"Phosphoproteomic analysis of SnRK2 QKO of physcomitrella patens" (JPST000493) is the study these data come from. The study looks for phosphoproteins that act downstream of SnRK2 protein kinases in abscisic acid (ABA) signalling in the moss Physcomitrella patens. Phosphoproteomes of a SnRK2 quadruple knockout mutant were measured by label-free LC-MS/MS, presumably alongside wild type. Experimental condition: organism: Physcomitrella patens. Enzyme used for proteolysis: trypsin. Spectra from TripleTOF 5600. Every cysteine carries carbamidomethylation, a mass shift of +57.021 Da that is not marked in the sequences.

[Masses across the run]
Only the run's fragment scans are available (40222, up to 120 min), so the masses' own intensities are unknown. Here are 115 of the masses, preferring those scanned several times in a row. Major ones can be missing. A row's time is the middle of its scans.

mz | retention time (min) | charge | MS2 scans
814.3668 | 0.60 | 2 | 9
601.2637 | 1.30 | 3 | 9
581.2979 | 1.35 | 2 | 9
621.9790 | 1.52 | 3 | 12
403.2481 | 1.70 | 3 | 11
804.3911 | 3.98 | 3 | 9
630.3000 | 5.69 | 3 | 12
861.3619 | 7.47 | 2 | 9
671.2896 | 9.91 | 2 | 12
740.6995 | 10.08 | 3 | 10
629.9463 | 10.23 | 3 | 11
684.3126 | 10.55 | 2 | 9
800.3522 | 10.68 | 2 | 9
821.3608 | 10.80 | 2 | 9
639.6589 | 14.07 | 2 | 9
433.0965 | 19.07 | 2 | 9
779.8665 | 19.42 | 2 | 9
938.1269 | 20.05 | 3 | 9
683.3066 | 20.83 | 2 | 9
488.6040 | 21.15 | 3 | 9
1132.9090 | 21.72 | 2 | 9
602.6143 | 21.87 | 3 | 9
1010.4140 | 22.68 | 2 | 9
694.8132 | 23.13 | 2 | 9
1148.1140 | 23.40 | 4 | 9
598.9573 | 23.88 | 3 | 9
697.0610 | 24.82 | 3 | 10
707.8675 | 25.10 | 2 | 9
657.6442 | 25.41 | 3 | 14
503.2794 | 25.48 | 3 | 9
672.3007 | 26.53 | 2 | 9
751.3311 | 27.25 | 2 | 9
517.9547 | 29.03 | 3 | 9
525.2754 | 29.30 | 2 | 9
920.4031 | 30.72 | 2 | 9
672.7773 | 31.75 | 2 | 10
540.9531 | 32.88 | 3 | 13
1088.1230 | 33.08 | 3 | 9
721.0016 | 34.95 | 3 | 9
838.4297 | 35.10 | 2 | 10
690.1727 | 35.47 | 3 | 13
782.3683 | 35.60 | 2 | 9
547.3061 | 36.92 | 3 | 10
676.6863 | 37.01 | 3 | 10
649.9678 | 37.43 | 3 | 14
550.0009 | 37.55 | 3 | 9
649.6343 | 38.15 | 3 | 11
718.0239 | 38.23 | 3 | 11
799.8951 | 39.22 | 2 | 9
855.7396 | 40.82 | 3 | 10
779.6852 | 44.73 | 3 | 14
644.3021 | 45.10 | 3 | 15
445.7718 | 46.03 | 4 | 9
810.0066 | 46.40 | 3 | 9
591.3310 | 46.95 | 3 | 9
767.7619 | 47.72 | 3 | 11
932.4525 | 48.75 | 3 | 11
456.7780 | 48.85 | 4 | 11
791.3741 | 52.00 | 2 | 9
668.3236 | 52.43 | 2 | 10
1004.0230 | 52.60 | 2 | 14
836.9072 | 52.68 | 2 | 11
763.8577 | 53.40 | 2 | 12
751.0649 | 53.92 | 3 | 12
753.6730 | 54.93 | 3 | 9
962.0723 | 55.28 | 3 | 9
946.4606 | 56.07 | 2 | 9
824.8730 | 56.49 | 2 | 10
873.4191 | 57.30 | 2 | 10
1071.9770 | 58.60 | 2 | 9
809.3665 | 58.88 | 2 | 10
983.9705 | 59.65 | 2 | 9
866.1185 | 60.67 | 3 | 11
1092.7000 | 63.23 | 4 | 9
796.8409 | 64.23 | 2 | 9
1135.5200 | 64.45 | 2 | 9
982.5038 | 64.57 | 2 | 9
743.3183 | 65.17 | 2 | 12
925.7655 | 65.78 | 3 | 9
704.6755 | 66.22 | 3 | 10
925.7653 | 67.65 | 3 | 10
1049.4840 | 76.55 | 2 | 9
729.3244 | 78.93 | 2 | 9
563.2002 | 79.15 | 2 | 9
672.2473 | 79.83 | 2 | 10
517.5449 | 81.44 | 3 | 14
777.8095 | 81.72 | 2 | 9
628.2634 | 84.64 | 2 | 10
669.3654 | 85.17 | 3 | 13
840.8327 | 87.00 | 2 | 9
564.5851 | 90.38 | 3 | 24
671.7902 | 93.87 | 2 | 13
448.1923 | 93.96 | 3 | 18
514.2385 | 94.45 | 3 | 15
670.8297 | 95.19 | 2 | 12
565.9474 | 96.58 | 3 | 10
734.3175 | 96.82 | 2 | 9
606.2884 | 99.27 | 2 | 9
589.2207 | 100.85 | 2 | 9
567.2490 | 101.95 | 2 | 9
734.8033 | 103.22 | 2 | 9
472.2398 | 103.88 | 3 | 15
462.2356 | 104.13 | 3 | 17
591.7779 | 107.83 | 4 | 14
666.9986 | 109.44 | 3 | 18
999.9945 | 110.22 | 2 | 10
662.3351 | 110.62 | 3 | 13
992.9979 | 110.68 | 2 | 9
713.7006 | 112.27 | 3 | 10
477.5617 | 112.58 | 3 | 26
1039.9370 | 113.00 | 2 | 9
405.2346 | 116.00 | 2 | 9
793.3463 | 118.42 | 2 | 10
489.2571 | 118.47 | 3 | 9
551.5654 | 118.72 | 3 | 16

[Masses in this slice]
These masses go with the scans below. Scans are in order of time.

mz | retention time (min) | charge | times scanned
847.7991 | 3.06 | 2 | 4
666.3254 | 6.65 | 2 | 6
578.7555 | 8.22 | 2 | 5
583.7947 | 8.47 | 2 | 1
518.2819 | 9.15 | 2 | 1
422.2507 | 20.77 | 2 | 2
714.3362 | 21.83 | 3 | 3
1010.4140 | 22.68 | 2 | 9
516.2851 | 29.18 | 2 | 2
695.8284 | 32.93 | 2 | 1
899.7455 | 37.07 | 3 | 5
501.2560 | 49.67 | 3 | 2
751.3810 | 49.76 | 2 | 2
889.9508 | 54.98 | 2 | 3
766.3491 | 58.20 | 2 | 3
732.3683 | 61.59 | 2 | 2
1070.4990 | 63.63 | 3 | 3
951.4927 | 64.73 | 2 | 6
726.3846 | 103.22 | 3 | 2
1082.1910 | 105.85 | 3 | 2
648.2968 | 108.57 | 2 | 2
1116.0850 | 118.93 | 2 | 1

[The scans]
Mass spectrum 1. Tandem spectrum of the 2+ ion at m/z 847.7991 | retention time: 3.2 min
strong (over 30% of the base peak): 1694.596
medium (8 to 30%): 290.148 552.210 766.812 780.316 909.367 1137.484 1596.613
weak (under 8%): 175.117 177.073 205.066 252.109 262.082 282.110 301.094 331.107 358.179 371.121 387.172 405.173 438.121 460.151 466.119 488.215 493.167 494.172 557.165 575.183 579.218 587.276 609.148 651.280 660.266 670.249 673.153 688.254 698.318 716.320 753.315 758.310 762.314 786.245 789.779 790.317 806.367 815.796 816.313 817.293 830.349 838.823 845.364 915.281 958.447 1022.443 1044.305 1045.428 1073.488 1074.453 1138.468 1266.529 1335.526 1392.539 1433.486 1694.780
Ion assignments: 175.117: y1, 205.066: b2, 262.082: b3, 290.148: y2, 331.107: b4-98, 405.173: y3, 460.151: b5-98, 552.210: y4, 575.183: b6-98, 587.276: y5-64, 651.280: y5, 673.153: b6, 688.254: b7-98, 716.320: y6-64, 762.314: y6-18, 780.316: y6, 786.245: b7, 815.796: precursor-64(2+), 817.293: b8-98, 845.364: y7-64, 909.367: y7, 915.281: b8, 958.447: y8-64, 1022.443: y8, 1044.305: b9, 1045.428: b10-98, 1137.484: y9, 1266.529: y10, 1335.526: y11-98, 1392.539: y12-98, 1433.486: y11, 1694.596: precursor
Possible peptides:
1) M[+15.9949]GGS[+79.9663]EDLEEVM[+15.9949]DDR	0.99

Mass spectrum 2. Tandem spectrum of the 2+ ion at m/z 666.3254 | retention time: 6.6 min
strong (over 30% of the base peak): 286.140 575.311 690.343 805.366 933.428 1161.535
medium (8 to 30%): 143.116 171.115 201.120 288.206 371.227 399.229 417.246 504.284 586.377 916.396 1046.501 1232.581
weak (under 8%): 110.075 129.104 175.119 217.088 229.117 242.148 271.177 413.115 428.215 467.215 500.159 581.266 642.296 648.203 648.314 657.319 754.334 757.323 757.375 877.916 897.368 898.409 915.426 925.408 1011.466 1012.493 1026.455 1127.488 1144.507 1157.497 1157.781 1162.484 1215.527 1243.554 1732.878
Ion assignments: 143.116: a2, 171.115: b2, 175.119: y1, 229.117: int. DI, 242.148: int. IQ, 271.177: y2-17, 286.140: b3, 288.206: y2, 371.227: a4, 399.229: b4, 417.246: y3, 428.215: int. ADIQ, 467.215: y8(2+), 504.284: y4, 575.311: y5, 581.266: y10(2+), 657.319: precursor-18(2+), 690.343: y6, 757.323: b7, 805.366: y7, 915.426: y8-18, 916.396: y8-17, 933.428: y8, 1026.455: b10-18, 1046.501: y9, 1144.507: y10-17, 1161.535: y10, 1215.527: y11-17, 1232.581: y11
Possible peptides:
1) VADIQDDASELR	0.99

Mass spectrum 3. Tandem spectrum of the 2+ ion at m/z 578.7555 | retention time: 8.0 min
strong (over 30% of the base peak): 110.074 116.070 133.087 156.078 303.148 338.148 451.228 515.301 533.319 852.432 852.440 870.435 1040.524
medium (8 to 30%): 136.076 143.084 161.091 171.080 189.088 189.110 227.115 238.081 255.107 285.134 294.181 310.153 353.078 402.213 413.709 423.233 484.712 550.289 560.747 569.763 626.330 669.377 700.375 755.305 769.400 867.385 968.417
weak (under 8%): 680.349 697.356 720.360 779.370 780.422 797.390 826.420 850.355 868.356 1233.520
Ion assignments: 110.074: Imm-H, 156.078: y1, 161.091: a2, 171.080: b2-18, 189.088: b2, 285.134: y2-18, 303.148: y2, 402.213: y3, 484.712: y8(2+), 515.301: y4, 569.763: precursor-18(2+), 626.330: y5-17, 700.375: y6, 755.305: b7, 769.400: y7-98, 850.355: y7-17, 867.385: y7, 870.435: y8-98, 968.417: y8
Possible peptides:
1) STTS[+79.9663]GQLVFH	0.98

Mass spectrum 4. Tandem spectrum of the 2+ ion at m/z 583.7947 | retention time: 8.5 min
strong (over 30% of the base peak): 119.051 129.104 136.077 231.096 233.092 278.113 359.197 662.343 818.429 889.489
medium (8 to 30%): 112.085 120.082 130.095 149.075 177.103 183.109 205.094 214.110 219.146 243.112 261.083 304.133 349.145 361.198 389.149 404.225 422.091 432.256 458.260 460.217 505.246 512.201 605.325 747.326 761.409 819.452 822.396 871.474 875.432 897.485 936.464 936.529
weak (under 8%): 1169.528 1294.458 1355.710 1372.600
Ion assignments: 120.082: Imm-F, 136.077: Imm-Y, 177.103: int. GF-28, 205.094: int. GF, 231.096: y2, 261.083: b2-17, 278.113: b2, 349.145: b3, 359.197: y3, 389.149: b4-17, 432.256: int. GFVK, 458.260: y4, 505.246: b5, 605.325: y5, 662.343: y6, 761.409: y7, 818.429: y8, 871.474: y9-18, 889.489: y9
Possible peptides:
1) YNAGVGFVKPD	0.99

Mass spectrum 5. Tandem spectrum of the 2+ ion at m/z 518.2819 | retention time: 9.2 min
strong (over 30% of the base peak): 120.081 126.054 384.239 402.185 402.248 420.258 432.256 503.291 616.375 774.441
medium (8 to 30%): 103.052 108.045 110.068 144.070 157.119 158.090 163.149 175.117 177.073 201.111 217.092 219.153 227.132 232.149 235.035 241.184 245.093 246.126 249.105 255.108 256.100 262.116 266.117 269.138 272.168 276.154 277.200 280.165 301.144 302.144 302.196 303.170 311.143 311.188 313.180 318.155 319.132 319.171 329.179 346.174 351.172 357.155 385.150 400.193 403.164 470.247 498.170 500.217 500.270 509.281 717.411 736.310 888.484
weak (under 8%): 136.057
Ion assignments: 120.081: Imm-F, 158.090: y1-17, 175.117: y1, 245.093: b2-17, 262.116: b2, 302.144: y3-17, 319.132: b3, 319.171: y3, 329.179: int. ALSG, 403.164: b4-17, 432.256: y4, 503.291: y5, 509.281: precursor-18(2+), 616.375: y6, 717.411: y7, 774.441: y8, 888.484: y9
Possible peptides:
1) FNGTLALSGR	0.99

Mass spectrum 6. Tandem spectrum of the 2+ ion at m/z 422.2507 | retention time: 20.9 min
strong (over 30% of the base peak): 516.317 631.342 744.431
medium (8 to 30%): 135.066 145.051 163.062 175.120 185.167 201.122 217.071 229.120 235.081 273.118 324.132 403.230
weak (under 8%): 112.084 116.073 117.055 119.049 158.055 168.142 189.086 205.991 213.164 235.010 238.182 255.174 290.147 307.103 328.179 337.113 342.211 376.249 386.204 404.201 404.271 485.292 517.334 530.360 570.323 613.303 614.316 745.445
Ion assignments: 175.120: y1, 185.167: a2, 201.122: int. LD-28, 229.120: int. LD, 273.118: y2-17, 290.147: y2, 386.204: y3-17, 403.230: y3, 516.317: y4, 614.316: y5-17, 631.342: y5, 744.431: y6
Possible peptides:
1) VLDLIDR	0.98

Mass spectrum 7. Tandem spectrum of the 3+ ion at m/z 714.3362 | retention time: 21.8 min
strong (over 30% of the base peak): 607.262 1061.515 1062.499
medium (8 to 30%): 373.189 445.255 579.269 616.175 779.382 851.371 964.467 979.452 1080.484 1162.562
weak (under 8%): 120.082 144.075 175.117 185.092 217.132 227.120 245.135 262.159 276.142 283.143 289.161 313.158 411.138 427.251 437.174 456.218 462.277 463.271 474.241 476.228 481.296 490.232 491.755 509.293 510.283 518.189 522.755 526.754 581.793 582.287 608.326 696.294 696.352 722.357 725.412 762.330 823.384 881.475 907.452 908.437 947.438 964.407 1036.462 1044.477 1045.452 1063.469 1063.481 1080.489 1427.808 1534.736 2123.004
Ion assignments: 120.082: Imm-F, 175.117: y1, 283.143: int. PGQ, 289.161: y2, 313.158: b3-98, 373.189: int. PFQ, 411.138: b3, 445.255: y4, 490.232: b8(2+), 491.755: b9-98(2+), 509.293: b5-98, 522.755: y10-17(2+), 579.269: a5, 581.793: y11(2+), 607.262: b5, 608.326: y5, 722.357: y6, 779.382: y7, 823.384: a7, 851.371: b7, 881.475: b8-98, 907.452: y8, 947.438: y9-17, 964.467: y9, 979.452: b8, 1044.477: y10-17, 1061.515: y10, 1063.469: b9-17, 1080.489: b9, 1162.562: y11, 1534.736: y14
Possible peptides:
1) SRS[+79.9663]PVPFQTPGQGNYGVNR	0.85
2) S[+79.9663]RSPVPFQTPGQGNYGVNR	0.15
Same sequence; the site is what is uncertain.

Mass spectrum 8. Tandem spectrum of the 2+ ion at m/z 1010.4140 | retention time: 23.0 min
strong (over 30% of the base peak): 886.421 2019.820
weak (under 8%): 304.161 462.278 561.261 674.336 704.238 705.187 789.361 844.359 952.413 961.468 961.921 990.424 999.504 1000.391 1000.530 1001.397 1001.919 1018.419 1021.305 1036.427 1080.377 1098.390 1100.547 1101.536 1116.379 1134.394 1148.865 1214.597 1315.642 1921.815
Ion assignments: 304.161: y2, 561.261: y4, 674.336: y5, 705.187: b6, 789.361: y6, 886.421: y7, 999.504: y8, 1001.397: precursor-18(2+), 1021.305: b9, 1036.427: b10-98, 1100.547: y9, 1116.379: b10-18, 1134.394: b10, 1214.597: y10, 1315.642: y11, 2019.820: precursor
Possible peptides:
1) S[+79.9663]SSDTM[+15.9949]TNTLPDLQEER	0.35
2) SSS[+79.9663]DTM[+15.9949]TNTLPDLQEER	0.25
3) SS[+79.9663]SDTM[+15.9949]TNTLPDLQEER	0.20
4) SSSDT[+79.9663]M[+15.9949]TNTLPDLQEER	0.15
Same sequence; the site is what is uncertain.

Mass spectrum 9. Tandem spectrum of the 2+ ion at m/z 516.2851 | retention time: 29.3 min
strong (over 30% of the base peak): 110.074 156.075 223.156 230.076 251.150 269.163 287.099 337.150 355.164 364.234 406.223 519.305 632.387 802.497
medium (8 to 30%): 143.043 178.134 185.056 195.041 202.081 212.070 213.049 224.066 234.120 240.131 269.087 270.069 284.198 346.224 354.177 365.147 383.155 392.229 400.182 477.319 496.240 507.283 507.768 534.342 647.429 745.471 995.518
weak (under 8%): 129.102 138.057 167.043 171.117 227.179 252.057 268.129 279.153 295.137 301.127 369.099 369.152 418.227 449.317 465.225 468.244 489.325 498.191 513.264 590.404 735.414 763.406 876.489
Ion assignments: 110.074: Imm-H, 156.075: y1, 202.081: a2, 212.070: b2-18, 213.049: b2-17, 230.076: b2, 251.150: y2-18, 269.087: b3-18, 269.163: y2, 270.069: b3-17, 284.198: int. GLL, 287.099: b3, 364.234: int. LLH, 383.155: b4-17, 400.182: b4, 406.223: y3, 477.319: int. LLLH, 496.240: b5-17, 507.283: precursor-18(2+), 507.768: precursor-17(2+), 513.264: b5, 519.305: y4, 632.387: y5, 735.414: a7, 745.471: y6, 763.406: b7, 802.497: y7, 876.489: b8
Possible peptides:
1) DNGLLLHIH	0.99

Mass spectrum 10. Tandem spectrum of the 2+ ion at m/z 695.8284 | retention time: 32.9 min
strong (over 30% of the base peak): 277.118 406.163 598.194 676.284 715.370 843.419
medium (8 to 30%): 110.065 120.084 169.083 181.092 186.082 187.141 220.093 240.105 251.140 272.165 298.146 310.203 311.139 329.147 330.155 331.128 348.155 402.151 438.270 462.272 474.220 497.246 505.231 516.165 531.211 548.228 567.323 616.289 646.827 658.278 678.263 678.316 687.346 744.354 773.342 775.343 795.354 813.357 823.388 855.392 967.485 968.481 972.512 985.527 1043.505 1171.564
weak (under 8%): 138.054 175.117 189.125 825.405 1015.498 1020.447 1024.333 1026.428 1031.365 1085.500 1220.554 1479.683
Ion assignments: 220.093: y2, 277.118: b2, 329.147: int. QEA, 331.128: y3-17, 348.155: y3, 406.163: b3, 438.270: int. PLVQ, 531.211: y5-17, 548.228: y5, 616.289: b5, 658.278: y6-18, 676.284: y6, 715.370: b6, 775.343: y7, 825.405: b7-18, 843.419: b7, 967.485: y9-18, 968.481: y9-17, 1043.505: b9, 1171.564: b10
Possible peptides:
1) FEEPLVQEAQNS	0.99

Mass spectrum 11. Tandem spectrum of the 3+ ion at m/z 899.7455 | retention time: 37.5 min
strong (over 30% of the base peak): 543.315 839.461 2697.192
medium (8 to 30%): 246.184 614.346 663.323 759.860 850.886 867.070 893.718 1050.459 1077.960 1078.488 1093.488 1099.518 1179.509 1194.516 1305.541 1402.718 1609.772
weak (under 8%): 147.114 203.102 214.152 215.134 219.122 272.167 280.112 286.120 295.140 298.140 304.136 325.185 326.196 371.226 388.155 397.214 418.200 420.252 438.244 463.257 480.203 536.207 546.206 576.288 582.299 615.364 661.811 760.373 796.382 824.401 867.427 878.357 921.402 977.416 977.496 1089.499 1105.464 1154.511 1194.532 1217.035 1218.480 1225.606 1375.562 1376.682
Ion assignments: 147.114: y1, 246.184: y2, 298.140: int. PAE, 325.185: int. PVQ, 371.226: b4, 543.315: y5, 614.346: y6, 661.811: y12(2+), 663.323: b6, 759.860: y14(2+), 824.401: y15(2+), 839.461: y8, 867.070: precursor-98(3+), 921.402: b8, 1050.459: b9, 1093.488: y10, 1179.509: b10, 1194.532: y11
Possible peptides:
1) AVISEYEEEEPVQTSS[+79.9663]PQAPAEVK	0.70
2) AVISEYEEEEPVQTS[+79.9663]SPQAPAEVK	0.25
Same sequence; the site is what is uncertain.

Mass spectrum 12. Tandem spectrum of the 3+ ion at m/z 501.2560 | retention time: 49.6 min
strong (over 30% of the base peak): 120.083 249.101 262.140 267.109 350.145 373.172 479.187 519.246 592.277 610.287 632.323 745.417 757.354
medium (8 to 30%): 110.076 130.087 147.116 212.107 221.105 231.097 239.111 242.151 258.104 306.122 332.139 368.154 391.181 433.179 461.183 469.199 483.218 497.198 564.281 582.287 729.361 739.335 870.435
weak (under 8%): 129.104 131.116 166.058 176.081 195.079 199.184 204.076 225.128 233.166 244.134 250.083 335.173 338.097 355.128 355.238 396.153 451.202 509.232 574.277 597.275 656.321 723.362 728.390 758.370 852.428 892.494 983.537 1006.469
Ion assignments: 120.083: Imm-F, 130.087: y1-17, 147.116: y1, 231.097: int. TE, 239.111: a2, 242.151: int. LQ, 244.134: y2-18, 249.101: b4(2+), 262.140: y2, 267.109: b2, 350.145: b3-18, 368.154: b3, 373.172: y3-18, 391.181: y3, 479.187: b4-18, 497.198: b4, 519.246: y4, 582.287: a5, 592.277: b5-18, 610.287: b5, 632.323: y5, 728.390: y6-17, 729.361: a6, 739.335: b6-18, 745.417: y6, 757.354: b6, 852.428: b7-18, 870.435: b7, 892.494: y7, 983.537: b8
Possible peptides:
1) EHTELFLLQEDK	0.99

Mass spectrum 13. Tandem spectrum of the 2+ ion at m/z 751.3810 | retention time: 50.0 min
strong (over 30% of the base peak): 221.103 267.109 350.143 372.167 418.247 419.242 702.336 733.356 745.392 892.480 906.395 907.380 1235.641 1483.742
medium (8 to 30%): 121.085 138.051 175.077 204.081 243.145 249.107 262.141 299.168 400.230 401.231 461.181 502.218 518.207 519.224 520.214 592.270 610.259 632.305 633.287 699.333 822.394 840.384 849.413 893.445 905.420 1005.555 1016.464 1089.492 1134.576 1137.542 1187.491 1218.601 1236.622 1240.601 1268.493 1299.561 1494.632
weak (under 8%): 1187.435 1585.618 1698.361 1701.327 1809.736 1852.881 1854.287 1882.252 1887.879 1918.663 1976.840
The same neutral mass as scan 12, in a different charge state and at about the same time. The peaks in common include that scan's b2, y2 and y7.
Ion assignments: 262.141: y2, 267.109: b2, 350.143: b3-18, 502.218: y4-17, 592.270: b5-18, 892.480: y7, 1005.555: y8, 1235.641: y10, 1240.601: b10
Possible peptides:
1) EHTELFLLQEDK	0.90

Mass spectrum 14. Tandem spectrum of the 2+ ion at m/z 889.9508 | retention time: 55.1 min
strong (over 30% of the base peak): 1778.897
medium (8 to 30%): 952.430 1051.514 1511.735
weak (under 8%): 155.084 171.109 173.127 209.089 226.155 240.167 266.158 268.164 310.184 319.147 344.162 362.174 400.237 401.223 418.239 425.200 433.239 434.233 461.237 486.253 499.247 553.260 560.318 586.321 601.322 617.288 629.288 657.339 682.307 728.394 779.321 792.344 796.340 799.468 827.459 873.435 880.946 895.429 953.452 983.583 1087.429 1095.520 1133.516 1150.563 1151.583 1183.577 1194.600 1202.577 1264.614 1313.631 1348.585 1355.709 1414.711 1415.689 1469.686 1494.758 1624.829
Ion assignments: 155.084: b2, 240.167: a3, 268.164: b3, 425.200: y3, 461.237: int. PTYV, 553.260: y4, 682.307: y5, 728.394: b7, 779.321: y6-17, 796.340: y6, 799.468: a8, 827.459: b8, 880.946: precursor-18(2+), 895.429: y7, 952.430: y8, 1051.514: y9, 1150.563: y10, 1313.631: y11, 1414.711: y12, 1511.735: y13, 1624.829: y14, 1778.897: precursor
Possible peptides:
1) GPIPTYVVGVNEQDYK	0.99

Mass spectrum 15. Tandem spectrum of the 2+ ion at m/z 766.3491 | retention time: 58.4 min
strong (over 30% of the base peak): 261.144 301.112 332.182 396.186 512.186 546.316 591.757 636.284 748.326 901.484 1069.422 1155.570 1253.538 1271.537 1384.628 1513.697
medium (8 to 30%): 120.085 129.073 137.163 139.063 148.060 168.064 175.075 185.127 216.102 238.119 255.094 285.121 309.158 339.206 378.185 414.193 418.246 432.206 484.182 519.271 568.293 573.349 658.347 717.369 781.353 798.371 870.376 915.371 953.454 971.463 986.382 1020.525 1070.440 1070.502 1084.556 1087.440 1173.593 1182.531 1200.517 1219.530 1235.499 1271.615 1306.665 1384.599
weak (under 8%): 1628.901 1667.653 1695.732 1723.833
Ion assignments: 148.060: y1, 175.075: b2, 261.144: y2, 301.112: b4-98, 332.182: y3, 414.193: b5-98, 546.316: y5, 717.369: precursor-98(2+), 986.382: b10, 1020.525: y10, 1069.422: b11-18, 1087.440: b11, 1173.593: b13-98, 1200.517: b12, 1253.538: b13-18, 1271.537: b13, 1384.628: b14
Possible peptides:
1) SSS[+79.9663]GLSSQTATLALE	0.30
2) SSSGLSS[+79.9663]QTATLALE	0.30
3) SSSGLSSQT[+79.9663]ATLALE	0.20
4) SSSGLS[+79.9663]SQTATLALE	0.10
Same sequence; the site is what is uncertain.

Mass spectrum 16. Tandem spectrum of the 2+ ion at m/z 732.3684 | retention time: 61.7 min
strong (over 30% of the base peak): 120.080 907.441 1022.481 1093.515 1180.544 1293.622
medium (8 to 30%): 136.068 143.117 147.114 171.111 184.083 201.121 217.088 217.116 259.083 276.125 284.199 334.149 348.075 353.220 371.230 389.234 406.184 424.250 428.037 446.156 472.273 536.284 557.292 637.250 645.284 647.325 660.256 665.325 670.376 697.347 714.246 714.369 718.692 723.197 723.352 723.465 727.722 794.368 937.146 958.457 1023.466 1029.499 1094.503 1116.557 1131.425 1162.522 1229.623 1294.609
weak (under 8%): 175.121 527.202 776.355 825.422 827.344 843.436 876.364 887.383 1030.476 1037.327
Ion assignments: 143.117: a2, 147.114: y1, 171.111: b2, 284.199: b3, 353.220: b4-18, 371.230: b4, 389.234: y3, 424.250: b5-18, 536.284: y4, 557.292: b6, 647.325: y11(2+), 665.325: y5, 670.376: b7, 723.352: precursor-18(2+), 776.355: y6-18, 794.368: y6, 907.441: y7, 1022.481: y8, 1093.515: y9, 1162.522: y10-18, 1180.544: y10, 1293.622: y11
Possible peptides:
1) AVLSADLEEM[+15.9949]LEK	0.99

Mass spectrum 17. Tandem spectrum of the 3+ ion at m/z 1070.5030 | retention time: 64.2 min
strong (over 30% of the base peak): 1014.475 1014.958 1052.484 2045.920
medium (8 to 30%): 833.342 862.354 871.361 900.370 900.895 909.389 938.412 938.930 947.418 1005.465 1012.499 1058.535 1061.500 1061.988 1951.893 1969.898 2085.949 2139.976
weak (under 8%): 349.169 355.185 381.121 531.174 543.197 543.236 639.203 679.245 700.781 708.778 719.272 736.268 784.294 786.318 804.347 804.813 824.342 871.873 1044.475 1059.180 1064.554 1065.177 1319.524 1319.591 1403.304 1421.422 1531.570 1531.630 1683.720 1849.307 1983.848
Ion assignments: no ion series assigned
Possible peptides: no peptide assigned

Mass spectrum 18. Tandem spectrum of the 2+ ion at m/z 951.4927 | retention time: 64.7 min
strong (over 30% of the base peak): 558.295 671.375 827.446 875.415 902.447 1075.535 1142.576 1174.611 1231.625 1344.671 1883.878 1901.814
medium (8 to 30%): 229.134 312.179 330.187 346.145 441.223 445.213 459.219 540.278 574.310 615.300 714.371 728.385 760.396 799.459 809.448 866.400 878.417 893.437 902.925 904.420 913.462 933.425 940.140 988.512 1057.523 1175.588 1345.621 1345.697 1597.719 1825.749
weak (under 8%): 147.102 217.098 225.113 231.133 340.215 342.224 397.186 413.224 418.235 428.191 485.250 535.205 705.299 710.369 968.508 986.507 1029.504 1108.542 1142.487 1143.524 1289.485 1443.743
Ion assignments: no ion series assigned
Possible peptides: no peptide assigned

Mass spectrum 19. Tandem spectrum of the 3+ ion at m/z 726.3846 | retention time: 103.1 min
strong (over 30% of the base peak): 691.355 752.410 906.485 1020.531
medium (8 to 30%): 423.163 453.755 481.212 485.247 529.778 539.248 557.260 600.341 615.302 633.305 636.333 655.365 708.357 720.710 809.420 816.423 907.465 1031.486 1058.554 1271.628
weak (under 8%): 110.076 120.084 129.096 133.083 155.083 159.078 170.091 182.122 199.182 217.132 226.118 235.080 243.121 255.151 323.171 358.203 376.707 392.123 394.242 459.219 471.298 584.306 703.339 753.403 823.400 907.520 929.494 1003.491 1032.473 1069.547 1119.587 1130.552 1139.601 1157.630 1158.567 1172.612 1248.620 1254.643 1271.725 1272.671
Ion assignments: 159.078: b2, 226.118: int. GPA, 323.171: int. PGPA, 376.707: y6(2+), 459.219: b5, 471.298: int. PFIL, 485.247: y3, 529.778: b10(2+), 539.248: b6-17, 600.341: int. PFILE, 636.333: b12(2+), 655.365: y5, 703.339: b7, 720.710: precursor-17(3+), 752.410: y6, 809.420: y7, 816.423: b8, 906.485: y8, 929.494: b9, 1003.491: y9-17, 1020.531: y9, 1058.554: b10, 1119.587: y10, 1139.601: b11-18, 1157.630: b11, 1248.620: y11, 1254.643: b12-17
Possible peptides:
1) ASDGKPFILEVNPGPAVFYR	0.99

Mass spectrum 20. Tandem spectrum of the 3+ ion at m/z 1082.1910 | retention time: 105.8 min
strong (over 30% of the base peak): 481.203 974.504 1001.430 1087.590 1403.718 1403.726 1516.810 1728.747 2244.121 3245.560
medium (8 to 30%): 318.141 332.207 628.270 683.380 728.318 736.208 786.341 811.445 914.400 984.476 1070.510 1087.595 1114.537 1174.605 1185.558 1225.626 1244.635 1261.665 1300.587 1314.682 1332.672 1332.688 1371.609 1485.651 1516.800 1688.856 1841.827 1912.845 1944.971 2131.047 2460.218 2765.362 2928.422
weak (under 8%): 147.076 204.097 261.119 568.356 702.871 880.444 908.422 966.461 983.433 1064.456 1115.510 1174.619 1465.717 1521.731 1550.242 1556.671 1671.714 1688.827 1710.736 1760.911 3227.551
Ion assignments: 147.076: y1, 204.097: y2, 261.119: y3, 318.141: y4, 481.203: y5, 568.356: b5, 628.270: y6, 683.380: b6, 786.341: y8, 811.445: b7, 880.444: b17(2+), 914.400: y9, 974.504: b8, 983.433: y10-18, 1001.430: y10, 1087.590: b9, 1174.619: b10, 1185.558: y12, 1244.635: b11-17, 1261.665: b11, 1300.587: y13, 1314.682: b12-18, 1332.688: b12, 1371.609: y14, 1403.726: b13, 1485.651: y15, 1516.810: b14, 1671.714: y17, 1688.856: b16, 1710.736: y18-18, 1728.747: y18, 1841.827: y19, 1912.845: y20, 1944.971: b19, 2131.047: b21, 2244.121: b22
Possible peptides:
1) RVQLADQYLSSAALGDANADAISQGTFYGGGQ	0.99

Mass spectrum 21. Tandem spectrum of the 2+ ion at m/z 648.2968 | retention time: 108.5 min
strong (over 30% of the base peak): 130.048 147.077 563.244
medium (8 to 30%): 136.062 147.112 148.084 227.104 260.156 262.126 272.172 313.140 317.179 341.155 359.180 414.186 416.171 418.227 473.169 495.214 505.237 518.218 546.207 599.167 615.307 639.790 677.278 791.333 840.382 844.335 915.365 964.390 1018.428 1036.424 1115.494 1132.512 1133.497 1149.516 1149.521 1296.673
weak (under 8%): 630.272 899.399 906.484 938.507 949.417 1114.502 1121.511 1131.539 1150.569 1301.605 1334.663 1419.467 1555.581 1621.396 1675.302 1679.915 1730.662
Ion assignments: 130.048: y1-17, 147.077: y1, 260.156: y2, 317.179: y3, 416.171: b4, 418.227: y4, 546.207: b5-17, 563.244: b5, 639.790: precursor-17(2+), 677.278: b6, 791.333: b7, 1018.428: b10-18, 1036.424: b10, 1121.511: a11, 1132.512: b11-17, 1149.516: b11
Possible peptides:
1) TAENFNNSTGLQ	0.99

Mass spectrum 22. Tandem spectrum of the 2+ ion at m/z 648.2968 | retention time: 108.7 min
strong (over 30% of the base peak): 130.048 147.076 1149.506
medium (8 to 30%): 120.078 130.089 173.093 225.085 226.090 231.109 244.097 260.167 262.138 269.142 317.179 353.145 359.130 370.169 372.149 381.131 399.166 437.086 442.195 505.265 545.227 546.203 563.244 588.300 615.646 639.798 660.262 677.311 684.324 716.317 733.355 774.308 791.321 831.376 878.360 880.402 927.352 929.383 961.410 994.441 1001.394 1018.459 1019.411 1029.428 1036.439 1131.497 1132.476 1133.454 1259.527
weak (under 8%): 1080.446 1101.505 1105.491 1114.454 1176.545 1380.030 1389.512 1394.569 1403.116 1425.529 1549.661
The same precursor as scan 21 and at about the same time. The peaks in common include scan 21's b5, b7, b10, b11, y1 and y3.
Ion assignments: 120.078: Imm-F, 130.048: y1-17, 147.076: y1, 173.093: b2, 317.179: y3, 505.265: y5, 545.227: b5-18, 563.244: b5, 660.262: b6-17, 716.317: y7-17, 733.355: y7, 774.308: b7-17, 791.321: b7, 878.360: b8, 880.402: y8, 961.410: b9-18, 994.441: y9, 1019.411: b10-17, 1036.439: b10, 1105.491: y10-18, 1131.497: b11-18, 1132.476: b11-17, 1149.506: b11, 1176.545: y11-18
Possible peptides:
1) TAENFNNSTGLQ	0.99

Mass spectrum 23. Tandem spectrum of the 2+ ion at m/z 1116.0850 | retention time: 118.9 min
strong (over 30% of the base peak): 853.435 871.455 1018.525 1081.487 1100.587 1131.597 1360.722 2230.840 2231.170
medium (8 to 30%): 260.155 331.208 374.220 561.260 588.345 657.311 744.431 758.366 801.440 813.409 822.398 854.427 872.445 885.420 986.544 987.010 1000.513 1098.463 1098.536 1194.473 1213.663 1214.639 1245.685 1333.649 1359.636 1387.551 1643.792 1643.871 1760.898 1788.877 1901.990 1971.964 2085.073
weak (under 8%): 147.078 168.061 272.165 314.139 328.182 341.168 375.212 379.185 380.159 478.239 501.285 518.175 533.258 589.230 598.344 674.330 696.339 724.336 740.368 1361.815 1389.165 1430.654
Ion assignments: 147.078: y1, 588.345: y6, 657.311: b7, 740.368: b8-18, 744.431: y8, 758.366: b8, 801.440: y9, 853.435: b9-18, 854.427: b9-17, 871.455: b9, 986.544: y12, 1000.513: b10-18, 1018.525: b10, 1100.587: y13, 1131.597: b11, 1213.663: y14, 1360.722: y15, 1643.871: b18, 2085.073: b23, 2231.170: precursor
Possible peptides:
1) AGLTEGQTIFINGGAGGVGSLAIQ	0.90

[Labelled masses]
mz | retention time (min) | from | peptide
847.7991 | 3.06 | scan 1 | M[+15.9949]GGS[+79.9663]EDLEEVM[+15.9949]DDR
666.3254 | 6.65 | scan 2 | VADIQDDASELR
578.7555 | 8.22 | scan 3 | STTS[+79.9663]GQLVFH
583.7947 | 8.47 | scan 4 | YNAGVGFVKPD
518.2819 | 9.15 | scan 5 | FNGTLALSGR
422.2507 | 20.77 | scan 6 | VLDLIDR
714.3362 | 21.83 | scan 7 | SRS[+79.9663]PVPFQTPGQGNYGVNR (site uncertain)
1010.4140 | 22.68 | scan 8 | S[+79.9663]SSDTM[+15.9949]TNTLPDLQEER (site uncertain)
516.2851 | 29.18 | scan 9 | DNGLLLHIH
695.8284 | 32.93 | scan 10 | FEEPLVQEAQNS
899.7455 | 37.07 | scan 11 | AVISEYEEEEPVQTSS[+79.9663]PQAPAEVK (site uncertain)
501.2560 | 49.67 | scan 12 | EHTELFLLQEDK
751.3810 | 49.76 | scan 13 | EHTELFLLQEDK
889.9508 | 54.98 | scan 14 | GPIPTYVVGVNEQDYK
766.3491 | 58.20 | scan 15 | SSS[+79.9663]GLSSQTATLALE (site uncertain)
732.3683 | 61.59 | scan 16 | AVLSADLEEM[+15.9949]LEK
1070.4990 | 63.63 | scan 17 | unknown
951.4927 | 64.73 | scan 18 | unknown
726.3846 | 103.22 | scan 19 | ASDGKPFILEVNPGPAVFYR
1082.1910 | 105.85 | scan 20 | RVQLADQYLSSAALGDANADAISQGTFYGGGQ
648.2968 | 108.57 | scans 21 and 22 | TAENFNNSTGLQ
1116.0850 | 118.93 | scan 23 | AGLTEGQTIFINGGAGGVGSLAIQ